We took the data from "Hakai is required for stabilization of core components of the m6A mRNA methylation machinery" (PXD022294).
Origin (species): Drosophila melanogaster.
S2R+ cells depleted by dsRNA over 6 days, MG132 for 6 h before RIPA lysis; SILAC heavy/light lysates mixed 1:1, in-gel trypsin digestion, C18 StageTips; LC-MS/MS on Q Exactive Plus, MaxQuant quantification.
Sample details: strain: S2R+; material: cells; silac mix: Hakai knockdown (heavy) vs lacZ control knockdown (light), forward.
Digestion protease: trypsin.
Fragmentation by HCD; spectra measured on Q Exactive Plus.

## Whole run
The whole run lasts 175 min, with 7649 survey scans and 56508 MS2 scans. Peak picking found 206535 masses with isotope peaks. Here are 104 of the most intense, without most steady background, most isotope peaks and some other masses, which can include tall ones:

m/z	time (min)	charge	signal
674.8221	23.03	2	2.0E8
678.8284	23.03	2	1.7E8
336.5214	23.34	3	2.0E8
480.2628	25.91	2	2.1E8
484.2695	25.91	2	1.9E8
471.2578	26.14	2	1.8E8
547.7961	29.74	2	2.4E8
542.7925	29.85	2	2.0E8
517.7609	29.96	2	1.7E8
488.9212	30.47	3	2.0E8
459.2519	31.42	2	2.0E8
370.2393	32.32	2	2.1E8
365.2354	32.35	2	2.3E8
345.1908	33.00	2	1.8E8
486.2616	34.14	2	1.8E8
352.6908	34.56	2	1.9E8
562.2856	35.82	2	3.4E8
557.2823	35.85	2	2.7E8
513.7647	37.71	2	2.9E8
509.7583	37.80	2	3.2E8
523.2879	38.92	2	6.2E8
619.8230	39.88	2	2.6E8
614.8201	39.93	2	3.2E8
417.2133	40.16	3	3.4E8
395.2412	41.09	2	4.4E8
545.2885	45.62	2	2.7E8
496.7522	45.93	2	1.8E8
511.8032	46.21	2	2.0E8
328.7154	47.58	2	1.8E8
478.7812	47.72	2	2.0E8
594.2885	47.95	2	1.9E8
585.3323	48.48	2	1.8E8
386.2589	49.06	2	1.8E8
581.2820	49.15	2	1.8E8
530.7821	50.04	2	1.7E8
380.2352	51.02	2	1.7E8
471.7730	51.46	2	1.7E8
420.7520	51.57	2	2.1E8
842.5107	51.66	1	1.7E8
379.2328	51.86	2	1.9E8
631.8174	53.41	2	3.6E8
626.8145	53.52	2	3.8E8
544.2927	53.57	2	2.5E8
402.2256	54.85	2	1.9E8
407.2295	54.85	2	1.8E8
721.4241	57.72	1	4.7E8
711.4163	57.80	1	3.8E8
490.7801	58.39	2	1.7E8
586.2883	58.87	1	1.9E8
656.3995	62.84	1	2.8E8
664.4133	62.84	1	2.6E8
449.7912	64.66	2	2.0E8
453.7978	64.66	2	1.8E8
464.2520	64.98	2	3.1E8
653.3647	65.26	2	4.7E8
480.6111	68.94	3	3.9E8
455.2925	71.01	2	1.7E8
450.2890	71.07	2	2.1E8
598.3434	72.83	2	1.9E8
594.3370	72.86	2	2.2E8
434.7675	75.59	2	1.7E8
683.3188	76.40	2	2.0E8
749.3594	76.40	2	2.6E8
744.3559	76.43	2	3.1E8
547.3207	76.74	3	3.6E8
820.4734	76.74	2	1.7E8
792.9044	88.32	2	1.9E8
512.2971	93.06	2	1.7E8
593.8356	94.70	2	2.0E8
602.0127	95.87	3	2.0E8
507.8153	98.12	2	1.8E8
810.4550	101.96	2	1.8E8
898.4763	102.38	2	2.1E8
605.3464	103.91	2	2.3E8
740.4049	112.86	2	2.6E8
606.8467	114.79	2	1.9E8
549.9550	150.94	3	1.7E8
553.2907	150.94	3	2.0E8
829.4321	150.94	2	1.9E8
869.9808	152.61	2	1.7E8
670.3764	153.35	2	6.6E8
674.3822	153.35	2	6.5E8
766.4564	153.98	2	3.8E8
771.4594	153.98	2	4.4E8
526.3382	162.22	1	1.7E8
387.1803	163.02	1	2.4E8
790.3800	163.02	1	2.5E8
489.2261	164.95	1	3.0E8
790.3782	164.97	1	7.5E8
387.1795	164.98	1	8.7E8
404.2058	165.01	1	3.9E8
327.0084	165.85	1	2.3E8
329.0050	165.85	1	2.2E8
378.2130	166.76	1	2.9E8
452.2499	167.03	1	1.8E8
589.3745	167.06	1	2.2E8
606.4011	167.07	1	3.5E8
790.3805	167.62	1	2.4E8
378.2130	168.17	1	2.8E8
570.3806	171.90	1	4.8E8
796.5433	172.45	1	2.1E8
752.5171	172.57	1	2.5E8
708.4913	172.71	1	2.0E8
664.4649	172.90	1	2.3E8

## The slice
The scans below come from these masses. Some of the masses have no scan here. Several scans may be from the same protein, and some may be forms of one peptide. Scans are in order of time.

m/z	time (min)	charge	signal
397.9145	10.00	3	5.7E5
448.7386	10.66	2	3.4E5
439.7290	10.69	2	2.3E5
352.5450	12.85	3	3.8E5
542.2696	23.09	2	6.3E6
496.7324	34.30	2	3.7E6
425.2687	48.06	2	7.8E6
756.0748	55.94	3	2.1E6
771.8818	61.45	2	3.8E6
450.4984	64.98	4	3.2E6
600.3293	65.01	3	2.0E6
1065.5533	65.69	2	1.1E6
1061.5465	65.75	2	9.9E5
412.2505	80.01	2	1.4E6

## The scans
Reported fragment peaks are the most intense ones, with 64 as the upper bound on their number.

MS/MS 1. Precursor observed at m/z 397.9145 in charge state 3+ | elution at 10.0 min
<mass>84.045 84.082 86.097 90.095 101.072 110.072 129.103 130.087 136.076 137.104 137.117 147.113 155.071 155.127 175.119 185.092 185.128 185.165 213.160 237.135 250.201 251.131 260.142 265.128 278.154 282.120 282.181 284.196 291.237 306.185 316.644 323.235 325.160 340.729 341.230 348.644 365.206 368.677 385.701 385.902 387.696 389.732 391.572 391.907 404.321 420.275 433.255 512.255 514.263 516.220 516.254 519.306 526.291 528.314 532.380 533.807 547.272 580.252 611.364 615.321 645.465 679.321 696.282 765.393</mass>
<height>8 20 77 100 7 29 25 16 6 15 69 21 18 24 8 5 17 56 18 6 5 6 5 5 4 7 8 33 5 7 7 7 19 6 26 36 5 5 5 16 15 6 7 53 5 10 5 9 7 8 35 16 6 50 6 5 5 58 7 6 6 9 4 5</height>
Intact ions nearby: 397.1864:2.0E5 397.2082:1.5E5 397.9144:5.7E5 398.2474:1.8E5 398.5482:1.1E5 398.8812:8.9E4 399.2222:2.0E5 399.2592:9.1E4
Assignment: K(+8)SEGHLQLK(+8)K(+8)
Assignment confidence: high
Also possible: none found
Source protein: Zinc finger protein on ecdysone puffs (Pep, P41073)
Labelled peaks: y1 at 155.127, y2 at 291.237, y3 at 404.321, y4 at 532.380, y5 at 645.465, y5^2 at 323.235, y7^2 at 420.275, y9^2 at 528.314, b5 at 547.272, b9^2 at 519.306, y1-H2O at 137.117, prec-H2O^3 at 391.907, Imm-E-H2O at 84.045, Imm-L/I at 86.097, Imm-Q at 101.072, Imm-H at 110.072

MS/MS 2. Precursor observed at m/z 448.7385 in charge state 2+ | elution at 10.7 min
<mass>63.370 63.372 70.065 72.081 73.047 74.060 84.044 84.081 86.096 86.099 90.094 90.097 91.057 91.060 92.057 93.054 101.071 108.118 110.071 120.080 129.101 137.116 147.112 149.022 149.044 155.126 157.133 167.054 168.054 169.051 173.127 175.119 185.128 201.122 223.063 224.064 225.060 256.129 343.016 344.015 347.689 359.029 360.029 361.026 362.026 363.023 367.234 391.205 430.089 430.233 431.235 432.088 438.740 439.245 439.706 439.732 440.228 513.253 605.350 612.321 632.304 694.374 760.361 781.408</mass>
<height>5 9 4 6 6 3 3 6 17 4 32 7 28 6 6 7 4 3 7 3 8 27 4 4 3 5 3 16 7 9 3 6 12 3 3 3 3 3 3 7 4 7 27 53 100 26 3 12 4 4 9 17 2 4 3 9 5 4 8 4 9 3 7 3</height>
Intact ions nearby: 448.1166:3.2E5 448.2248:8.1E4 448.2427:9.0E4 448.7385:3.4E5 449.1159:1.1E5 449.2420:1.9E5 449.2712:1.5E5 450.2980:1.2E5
Assignment: not identified

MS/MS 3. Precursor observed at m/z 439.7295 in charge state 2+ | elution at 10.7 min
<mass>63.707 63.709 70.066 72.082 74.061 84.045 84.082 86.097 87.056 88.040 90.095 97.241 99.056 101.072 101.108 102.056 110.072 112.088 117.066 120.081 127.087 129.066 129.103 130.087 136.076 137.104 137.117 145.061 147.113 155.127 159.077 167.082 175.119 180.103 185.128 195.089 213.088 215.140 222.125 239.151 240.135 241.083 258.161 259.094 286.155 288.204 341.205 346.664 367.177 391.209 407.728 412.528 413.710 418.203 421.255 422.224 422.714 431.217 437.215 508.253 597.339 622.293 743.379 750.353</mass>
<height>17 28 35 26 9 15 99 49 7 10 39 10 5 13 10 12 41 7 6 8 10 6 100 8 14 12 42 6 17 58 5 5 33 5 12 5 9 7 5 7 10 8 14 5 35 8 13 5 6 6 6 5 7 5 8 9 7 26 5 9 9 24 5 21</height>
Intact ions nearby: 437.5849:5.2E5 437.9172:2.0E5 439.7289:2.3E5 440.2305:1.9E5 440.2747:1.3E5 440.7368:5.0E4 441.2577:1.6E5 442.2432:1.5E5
Assignment: KQNAFDR
Assignment confidence: high
Also possible: none found
Source protein: Zinc finger protein on ecdysone puffs (Pep, P41073)
Labelled peaks: y1 at 175.119, y3 at 437.215, y4 at 508.253, y5 at 622.293, y6 at 750.353, b2-H2O at 239.151, b2-NH3 at 240.135, b5-H2O^2 at 286.155, a1 at 101.108, prec-NH3^2 at 431.217, Imm-Q-NH3 at 84.045, Imm-K-NH3 at 84.082, Imm-N at 87.056, Imm-D at 88.040, Imm-Q at 101.072, Imm-R-NH3 at 112.088, Imm-F at 120.081

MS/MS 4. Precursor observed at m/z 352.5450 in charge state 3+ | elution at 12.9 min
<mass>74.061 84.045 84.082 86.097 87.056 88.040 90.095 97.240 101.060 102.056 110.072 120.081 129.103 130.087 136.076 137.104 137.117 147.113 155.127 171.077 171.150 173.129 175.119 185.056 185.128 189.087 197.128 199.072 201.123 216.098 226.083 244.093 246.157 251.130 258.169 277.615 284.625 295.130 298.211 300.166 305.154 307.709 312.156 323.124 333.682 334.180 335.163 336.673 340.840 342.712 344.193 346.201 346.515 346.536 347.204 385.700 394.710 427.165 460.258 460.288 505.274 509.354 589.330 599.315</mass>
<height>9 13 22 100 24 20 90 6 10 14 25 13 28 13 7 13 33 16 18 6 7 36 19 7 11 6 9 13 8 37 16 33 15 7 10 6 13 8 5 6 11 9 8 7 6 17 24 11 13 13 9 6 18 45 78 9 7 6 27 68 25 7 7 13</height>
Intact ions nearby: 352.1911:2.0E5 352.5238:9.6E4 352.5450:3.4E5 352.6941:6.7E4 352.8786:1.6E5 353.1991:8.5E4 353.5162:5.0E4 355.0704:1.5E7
Assignment: none found

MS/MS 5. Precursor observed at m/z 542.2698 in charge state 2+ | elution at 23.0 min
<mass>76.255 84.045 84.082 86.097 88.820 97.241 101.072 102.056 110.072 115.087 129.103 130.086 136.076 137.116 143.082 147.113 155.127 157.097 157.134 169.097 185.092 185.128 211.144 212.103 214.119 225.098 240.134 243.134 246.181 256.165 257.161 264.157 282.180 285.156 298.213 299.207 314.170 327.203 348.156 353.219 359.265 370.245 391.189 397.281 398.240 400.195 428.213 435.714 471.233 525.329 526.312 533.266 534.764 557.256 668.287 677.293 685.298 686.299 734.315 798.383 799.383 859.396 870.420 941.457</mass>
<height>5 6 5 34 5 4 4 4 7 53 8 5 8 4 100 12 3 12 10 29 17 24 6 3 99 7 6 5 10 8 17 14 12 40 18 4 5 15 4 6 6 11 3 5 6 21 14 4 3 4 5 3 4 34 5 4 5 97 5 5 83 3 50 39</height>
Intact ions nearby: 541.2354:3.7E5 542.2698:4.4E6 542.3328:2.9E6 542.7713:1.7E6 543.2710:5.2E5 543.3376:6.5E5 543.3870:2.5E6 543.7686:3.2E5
Assignment: AAAALEENER(+10)
Assignment confidence: high
Also possible: none found
Source protein: Zinc finger protein on ecdysone puffs (Pep, P41073)
Labelled peaks: y1 at 185.128, y2 at 314.170, y3 at 428.213, y4 at 557.256, y5 at 686.299, y6 at 799.383, y6^2 at 400.195, y7 at 870.420, y7^2 at 435.714, y8 at 941.457, y8^2 at 471.233, b2 at 143.082, b3 at 214.119, b4 at 285.156, b5 at 398.240, y5-H2O at 668.287, y6-H2O^2 at 391.189, a2 at 115.087, a4 at 257.161, a5 at 370.245, prec-H2O^2 at 533.266, internal LE at 243.134, internal AAL at 256.165, internal AAAL at 327.203, Imm-E-H2O at 84.045, Imm-L/I at 86.097, Imm-E at 102.056

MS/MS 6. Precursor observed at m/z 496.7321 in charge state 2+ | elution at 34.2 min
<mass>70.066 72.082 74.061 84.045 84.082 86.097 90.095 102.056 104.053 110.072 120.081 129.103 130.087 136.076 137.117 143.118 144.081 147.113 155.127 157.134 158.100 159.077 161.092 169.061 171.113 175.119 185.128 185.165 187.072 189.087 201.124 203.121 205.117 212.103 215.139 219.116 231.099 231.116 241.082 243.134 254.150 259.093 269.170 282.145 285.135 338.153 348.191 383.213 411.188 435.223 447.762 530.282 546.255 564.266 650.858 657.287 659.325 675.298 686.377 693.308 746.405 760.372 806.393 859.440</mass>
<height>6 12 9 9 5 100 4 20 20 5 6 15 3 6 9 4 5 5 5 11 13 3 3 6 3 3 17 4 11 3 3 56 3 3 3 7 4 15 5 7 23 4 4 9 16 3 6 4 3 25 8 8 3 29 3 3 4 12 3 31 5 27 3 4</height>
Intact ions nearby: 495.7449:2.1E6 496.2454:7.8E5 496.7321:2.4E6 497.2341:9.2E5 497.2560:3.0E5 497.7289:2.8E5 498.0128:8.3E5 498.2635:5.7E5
Assignment: EGIEESYR(+10)
Assignment confidence: high
Also possible: none found
Source protein: Zinc finger protein on ecdysone puffs (Pep, P41073)
Labelled peaks: y1 at 185.128, y2 at 348.191, y3 at 435.223, y4 at 564.266, y5 at 693.308, y6 at 806.393, b2 at 187.072, y4-H2O at 546.255, y5-H2O at 675.298, y5-H2O^2 at 338.153, b2-H2O at 169.061, b3-H2O at 282.145, b4-H2O at 411.188, a1 at 102.056, a2 at 159.077, internal GI-CO at 143.118, internal GI at 171.113, internal IE-CO at 215.139, internal EE-CO at 231.099, internal EE-H2O at 241.082, internal IE at 243.134, internal EE at 259.093, Imm-E-H2O at 84.045, Imm-L/I at 86.097, Imm-Y at 136.076

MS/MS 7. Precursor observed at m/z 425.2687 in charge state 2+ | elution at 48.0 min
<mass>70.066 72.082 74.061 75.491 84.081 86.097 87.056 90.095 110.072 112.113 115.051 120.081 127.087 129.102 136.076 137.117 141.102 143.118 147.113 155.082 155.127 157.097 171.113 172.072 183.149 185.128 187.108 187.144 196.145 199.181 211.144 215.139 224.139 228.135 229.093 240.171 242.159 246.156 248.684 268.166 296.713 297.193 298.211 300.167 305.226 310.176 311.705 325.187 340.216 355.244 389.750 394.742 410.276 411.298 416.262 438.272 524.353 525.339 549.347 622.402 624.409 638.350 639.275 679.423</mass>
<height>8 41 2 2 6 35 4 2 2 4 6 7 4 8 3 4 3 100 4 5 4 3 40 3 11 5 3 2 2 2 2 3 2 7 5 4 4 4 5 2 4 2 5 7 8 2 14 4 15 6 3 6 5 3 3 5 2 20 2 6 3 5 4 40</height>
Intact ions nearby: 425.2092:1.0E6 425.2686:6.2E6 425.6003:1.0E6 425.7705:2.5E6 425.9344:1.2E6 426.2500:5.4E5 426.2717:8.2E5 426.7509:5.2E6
Assignment: AVGPGLISK(+8)
Assignment confidence: high
Also possible: none found
Source protein: Zinc finger protein on ecdysone puffs (Pep, P41073)
Labelled peaks: y1 at 155.127, y2 at 242.159, y3 at 355.244, y6 at 622.402, y6^2 at 311.705, y7 at 679.423, y7^2 at 340.216, y8^2 at 389.750, b2 at 171.113, b3 at 228.135, b4 at 325.187, y1-H2O at 137.117, a2 at 143.118, a4 at 297.193, prec-H2O^2 at 416.262, internal GP-CO at 127.087, internal VG-CO at 129.102, internal GP at 155.082, internal VG at 157.097, internal PGL at 268.166, Imm-P at 70.066, Imm-V at 72.082, Imm-L/I at 86.097

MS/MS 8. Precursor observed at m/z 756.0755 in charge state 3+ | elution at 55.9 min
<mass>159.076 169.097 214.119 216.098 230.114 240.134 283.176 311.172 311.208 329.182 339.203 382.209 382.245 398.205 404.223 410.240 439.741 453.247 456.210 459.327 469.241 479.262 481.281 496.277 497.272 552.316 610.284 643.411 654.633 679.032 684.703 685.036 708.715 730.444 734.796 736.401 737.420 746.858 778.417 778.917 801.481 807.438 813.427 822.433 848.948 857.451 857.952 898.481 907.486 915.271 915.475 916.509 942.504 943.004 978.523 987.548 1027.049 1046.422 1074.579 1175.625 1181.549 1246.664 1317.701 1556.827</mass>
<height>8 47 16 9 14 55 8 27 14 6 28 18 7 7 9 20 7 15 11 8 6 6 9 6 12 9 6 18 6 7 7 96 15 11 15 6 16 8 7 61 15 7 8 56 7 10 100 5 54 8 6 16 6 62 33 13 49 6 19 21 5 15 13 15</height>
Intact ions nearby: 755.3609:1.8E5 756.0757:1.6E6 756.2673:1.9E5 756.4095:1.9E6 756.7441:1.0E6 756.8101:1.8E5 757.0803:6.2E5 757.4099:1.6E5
Assignment: AAAPAAVASPAAAATSADASPSPAK(+8)K(+8)
Assignment confidence: high
Also possible: none found
Source protein: Zinc finger protein on ecdysone puffs (Pep, P41073)
Labelled peaks: y4 at 459.327, y6 at 643.411, y7 at 730.444, y8 at 801.481, y9 at 916.509, y10 at 987.548, y11 at 1074.579, y12 at 1175.625, y13 at 1246.664, y14 at 1317.701, y17 at 1556.827, y17^2 at 778.917, y18^2 at 822.433, y19^2 at 857.952, y20^2 at 907.486, y21^2 at 943.004, y22^2 at 978.523, y23^2 at 1027.049, y23^3 at 685.036, y24^3 at 708.715, b3 at 214.119, b4 at 311.172, b5 at 382.209, b6 at 453.247, b7 at 552.316, b10 at 807.438, y18-H2O^2 at 813.427, y19-H2O^2 at 848.948, a4 at 283.176, internal AS at 159.076, internal AP at 169.097, internal AAP at 240.134, internal AVAS at 329.182, internal PAAV at 339.203, internal PAAVA at 410.240, internal PAAVAS at 497.272

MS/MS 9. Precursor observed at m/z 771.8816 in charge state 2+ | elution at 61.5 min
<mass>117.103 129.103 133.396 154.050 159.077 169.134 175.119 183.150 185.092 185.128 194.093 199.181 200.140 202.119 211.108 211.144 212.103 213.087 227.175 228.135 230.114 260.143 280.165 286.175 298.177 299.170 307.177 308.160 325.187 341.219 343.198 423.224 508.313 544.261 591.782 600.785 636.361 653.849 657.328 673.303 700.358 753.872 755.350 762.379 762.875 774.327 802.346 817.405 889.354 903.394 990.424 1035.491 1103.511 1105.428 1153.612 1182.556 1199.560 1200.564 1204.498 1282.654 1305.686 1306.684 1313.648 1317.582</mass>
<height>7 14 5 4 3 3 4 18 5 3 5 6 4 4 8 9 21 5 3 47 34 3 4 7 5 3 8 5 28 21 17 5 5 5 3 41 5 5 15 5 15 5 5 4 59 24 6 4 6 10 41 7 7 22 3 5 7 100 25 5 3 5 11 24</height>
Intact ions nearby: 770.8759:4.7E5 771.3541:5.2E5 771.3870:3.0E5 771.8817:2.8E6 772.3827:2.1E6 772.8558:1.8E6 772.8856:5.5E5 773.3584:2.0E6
Assignment: QTLPISTEEEETR(+10)
Assignment confidence: high
Also possible: none found
Source protein: Zinc finger protein on ecdysone puffs (Pep, P41073)
Labelled peaks: y1 at 185.128, y2 at 286.175, y4 at 544.261, y5 at 673.303, y6 at 802.346, y7 at 903.394, y8 at 990.424, y9 at 1103.511, y10 at 1200.564, y10^2 at 600.785, y11 at 1313.648, y11^2 at 657.328, b2 at 230.114, b3 at 343.198, y10-H2O at 1182.556, y10-H2O^2 at 591.782, b2-H2O at 212.103, b2-NH3 at 213.087, b3-H2O at 325.187, b4-NH3 at 423.224, a2 at 202.119, prec-H2O^2 at 762.875, internal LP-CO at 183.150, internal LP at 211.144, internal PIS-H2O at 280.165, internal PIS at 298.177

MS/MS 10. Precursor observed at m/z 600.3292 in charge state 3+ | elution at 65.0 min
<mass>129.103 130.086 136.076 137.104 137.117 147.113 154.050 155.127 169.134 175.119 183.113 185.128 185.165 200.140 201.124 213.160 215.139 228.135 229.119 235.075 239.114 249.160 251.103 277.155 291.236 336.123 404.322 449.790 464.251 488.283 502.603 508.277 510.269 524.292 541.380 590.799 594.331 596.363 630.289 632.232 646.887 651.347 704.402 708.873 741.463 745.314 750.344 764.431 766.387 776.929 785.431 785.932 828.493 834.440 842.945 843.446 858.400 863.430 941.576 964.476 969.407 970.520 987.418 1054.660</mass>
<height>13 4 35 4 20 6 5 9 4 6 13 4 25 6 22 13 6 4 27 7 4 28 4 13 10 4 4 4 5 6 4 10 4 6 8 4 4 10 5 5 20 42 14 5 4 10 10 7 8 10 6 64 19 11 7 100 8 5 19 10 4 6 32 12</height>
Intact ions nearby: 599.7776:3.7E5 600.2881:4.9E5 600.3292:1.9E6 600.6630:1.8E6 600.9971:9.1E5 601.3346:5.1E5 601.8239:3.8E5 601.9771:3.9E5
Assignment: IDYDTHLLSAEHLK(+8)K(+8)
Assignment confidence: high
Also possible: none found
Source protein: Zinc finger protein on ecdysone puffs (Pep, P41073)
Labelled peaks: y1 at 155.127, y2 at 291.236, y3 at 404.322, y4 at 541.380, y6 at 741.463, y7 at 828.493, y8 at 941.576, y9 at 1054.660, y10^2 at 596.363, y11^2 at 646.887, y12^2 at 704.402, y13^2 at 785.932, y13^3 at 524.292, y14^2 at 843.446, b2 at 229.119, b6 at 745.314, b7 at 858.400, y1-H2O at 137.117, y13-H2O^2 at 776.929, y14-H2O^2 at 834.440, a2 at 201.124, internal TH at 239.114, Imm-Y at 136.076

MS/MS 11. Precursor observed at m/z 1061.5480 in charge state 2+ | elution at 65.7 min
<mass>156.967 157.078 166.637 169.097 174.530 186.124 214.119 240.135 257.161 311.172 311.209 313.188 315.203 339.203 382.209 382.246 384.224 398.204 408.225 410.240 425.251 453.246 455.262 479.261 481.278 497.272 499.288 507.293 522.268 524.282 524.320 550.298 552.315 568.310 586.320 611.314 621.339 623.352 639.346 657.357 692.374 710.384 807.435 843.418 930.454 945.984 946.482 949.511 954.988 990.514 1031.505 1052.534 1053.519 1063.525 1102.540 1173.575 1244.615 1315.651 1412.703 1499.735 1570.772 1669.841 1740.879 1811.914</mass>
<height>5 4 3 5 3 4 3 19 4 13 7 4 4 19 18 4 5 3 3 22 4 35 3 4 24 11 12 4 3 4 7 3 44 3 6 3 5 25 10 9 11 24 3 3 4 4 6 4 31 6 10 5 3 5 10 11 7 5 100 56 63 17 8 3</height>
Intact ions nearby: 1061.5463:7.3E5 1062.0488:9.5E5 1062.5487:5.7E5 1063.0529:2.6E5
Against scan 8, the neutral mass is about 144.12 Da lighter. Recurring here: scan 8's b3, b4, b5, b6, b7 and b10. Shifted by that mass: that scan's y4 to 315.203 (y3 here), y6 to 499.288 (y5 here), y7 to 586.320 (y6 here), y8 to 657.357 (y7 here), y10 to 843.418 (y9 here).
Assignment: AAAPAAVASPAAAATSADASPSPAK
Assignment confidence: high
Also possible: none found
Source protein: Zinc finger protein on ecdysone puffs (Pep, P41073)
Labelled peaks: y3 at 315.203, y5 at 499.288, y6 at 586.320, y7 at 657.357, y9 at 843.418, y10 at 930.454, y11 at 1031.505, y12 at 1102.540, y13 at 1173.575, y14 at 1244.615, y15 at 1315.651, y16 at 1412.703, y17 at 1499.735, y18 at 1570.772, y19 at 1669.841, y20 at 1740.879, y21 at 1811.914, y22^2 at 954.988, y23^2 at 990.514, b3 at 214.119, b4 at 311.172, b5 at 382.209, b6 at 453.246, b7 at 552.315, b8 at 623.352, b9 at 710.384, b10 at 807.435, b12 at 949.511, y4-H2O at 384.224, y5-H2O at 481.278, y6-H2O at 568.310, y7-H2O at 639.346, y22-H2O^2 at 945.984, y22-NH3^2 at 946.482, b9-H2O at 692.374, a3 at 186.124, a6 at 425.251, a7 at 524.320, prec-H2O^2 at 1052.534, internal AP at 169.097, internal AAP at 240.135, internal AAVA at 313.188, internal PAAV at 339.203, internal PAAVA at 410.240, internal PAAVAS at 497.272

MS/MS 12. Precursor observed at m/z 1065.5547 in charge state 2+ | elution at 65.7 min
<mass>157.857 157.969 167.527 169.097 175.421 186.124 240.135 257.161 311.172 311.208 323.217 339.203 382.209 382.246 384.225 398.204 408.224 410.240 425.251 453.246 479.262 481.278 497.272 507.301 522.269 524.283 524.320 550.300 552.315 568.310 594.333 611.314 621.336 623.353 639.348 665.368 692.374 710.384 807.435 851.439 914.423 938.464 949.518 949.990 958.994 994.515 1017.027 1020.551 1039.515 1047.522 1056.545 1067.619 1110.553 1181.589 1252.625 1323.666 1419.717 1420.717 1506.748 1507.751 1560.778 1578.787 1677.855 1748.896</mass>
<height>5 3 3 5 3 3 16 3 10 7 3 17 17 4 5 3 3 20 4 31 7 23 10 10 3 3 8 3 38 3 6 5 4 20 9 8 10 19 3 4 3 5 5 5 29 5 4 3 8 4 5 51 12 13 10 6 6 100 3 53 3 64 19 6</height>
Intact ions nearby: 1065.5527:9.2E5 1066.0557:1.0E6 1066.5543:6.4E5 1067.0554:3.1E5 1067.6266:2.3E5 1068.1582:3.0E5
Against scan 11, the neutral mass is about 8.01 Da heavier. Shared peaks include scan 11's b4, b5, b6, b7, b8, b9, b10 and b12. Shifted by that mass: that scan's y3 to 323.217, y5 to 507.301, y6 to 594.333, y7 to 665.368, y9 to 851.439.
Assignment: AAAPAAVASPAAAATSADASPSPAK(+8)
Assignment confidence: high
Also possible: none found
Source protein: Zinc finger protein on ecdysone puffs (Pep, P41073)
Labelled peaks: y3 at 323.217, y5 at 507.301, y6 at 594.333, y7 at 665.368, y9 at 851.439, y10 at 938.464, y11 at 1039.515, y12 at 1110.553, y13 at 1181.589, y14 at 1252.625, y15 at 1323.666, y16 at 1420.717, y17 at 1507.751, y18 at 1578.787, y19 at 1677.855, y20 at 1748.896, y22^2 at 958.994, y23^2 at 994.515, b4 at 311.172, b5 at 382.209, b6 at 453.246, b7 at 552.315, b8 at 623.353, b9 at 710.384, b10 at 807.435, b12 at 949.518, b13 at 1020.551, y18-H2O at 1560.778, y22-H2O^2 at 949.990, b9-H2O at 692.374, a3 at 186.124, a6 at 425.251, a7 at 524.320, prec-H2O^2 at 1056.545, internal AP at 169.097, internal AAP at 240.135, internal PAAV at 339.203, internal PAAVA at 410.240, internal PAAVAS at 497.272

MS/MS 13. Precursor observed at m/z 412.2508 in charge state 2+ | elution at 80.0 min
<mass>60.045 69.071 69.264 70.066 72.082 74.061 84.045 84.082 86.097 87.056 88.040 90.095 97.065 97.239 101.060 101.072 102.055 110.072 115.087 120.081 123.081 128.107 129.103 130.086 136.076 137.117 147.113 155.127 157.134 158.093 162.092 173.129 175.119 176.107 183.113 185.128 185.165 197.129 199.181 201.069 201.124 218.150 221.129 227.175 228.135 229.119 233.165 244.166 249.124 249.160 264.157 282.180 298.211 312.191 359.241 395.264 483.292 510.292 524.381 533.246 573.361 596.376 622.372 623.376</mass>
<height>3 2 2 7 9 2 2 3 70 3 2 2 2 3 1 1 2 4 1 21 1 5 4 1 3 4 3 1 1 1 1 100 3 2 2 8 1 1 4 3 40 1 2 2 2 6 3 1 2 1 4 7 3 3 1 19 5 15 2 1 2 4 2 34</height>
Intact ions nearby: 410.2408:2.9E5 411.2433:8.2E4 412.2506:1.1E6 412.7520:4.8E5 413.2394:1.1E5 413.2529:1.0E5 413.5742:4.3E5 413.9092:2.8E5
Assignment: SLLDLPR(+10)
Assignment confidence: fairly high
Also possible: SILDIPR(+10) - very low
Source protein: Zinc finger protein on ecdysone puffs (Pep, P41073)
Labelled peaks (best match): y1 at 185.128, y2 at 282.180, y3 at 395.264, y4 at 510.292, y5 at 623.376, y5^2 at 312.191, b2 at 201.124, b2-H2O at 183.113, a1 at 60.045, a2 at 173.129, internal LL-CO at 199.181, internal LL at 227.175, internal LD at 229.119, Imm-P at 70.066, Imm-L/I at 86.097, Imm-D at 88.040

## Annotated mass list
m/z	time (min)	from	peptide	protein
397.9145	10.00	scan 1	K(+8)SEGHLQLK(+8)K(+8)	Pep
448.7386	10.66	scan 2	unassigned	-
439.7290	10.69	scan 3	KQNAFDR	Pep
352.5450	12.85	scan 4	unassigned	-
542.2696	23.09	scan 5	AAAALEENER(+10)	Pep
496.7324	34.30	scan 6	EGIEESYR(+10)	Pep
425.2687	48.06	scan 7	AVGPGLISK(+8)	Pep
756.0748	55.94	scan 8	AAAPAAVASPAAAATSADASPSPAK(+8)K(+8)	Pep
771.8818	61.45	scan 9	QTLPISTEEEETR(+10)	Pep
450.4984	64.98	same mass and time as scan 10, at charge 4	IDYDTHLLSAEHLK(+8)K(+8)	Pep
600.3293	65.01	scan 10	IDYDTHLLSAEHLK(+8)K(+8)	Pep
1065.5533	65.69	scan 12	AAAPAAVASPAAAATSADASPSPAK(+8)	Pep
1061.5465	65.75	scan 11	AAAPAAVASPAAAATSADASPSPAK	Pep
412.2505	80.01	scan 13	SLLDLPR(+10)	Pep

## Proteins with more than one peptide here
- Scans 1, 3, 5, 6, 7, 8, 9, 10, 11, 12 and 13: 10 peptides of Zinc finger protein on ecdysone puffs (Pep, P41073). These scans cover residues 104-110, 169-175, 245-252, 306-315, 332-346, 360-372, 477-485, 535-544 and 665-690 of its 716 residues.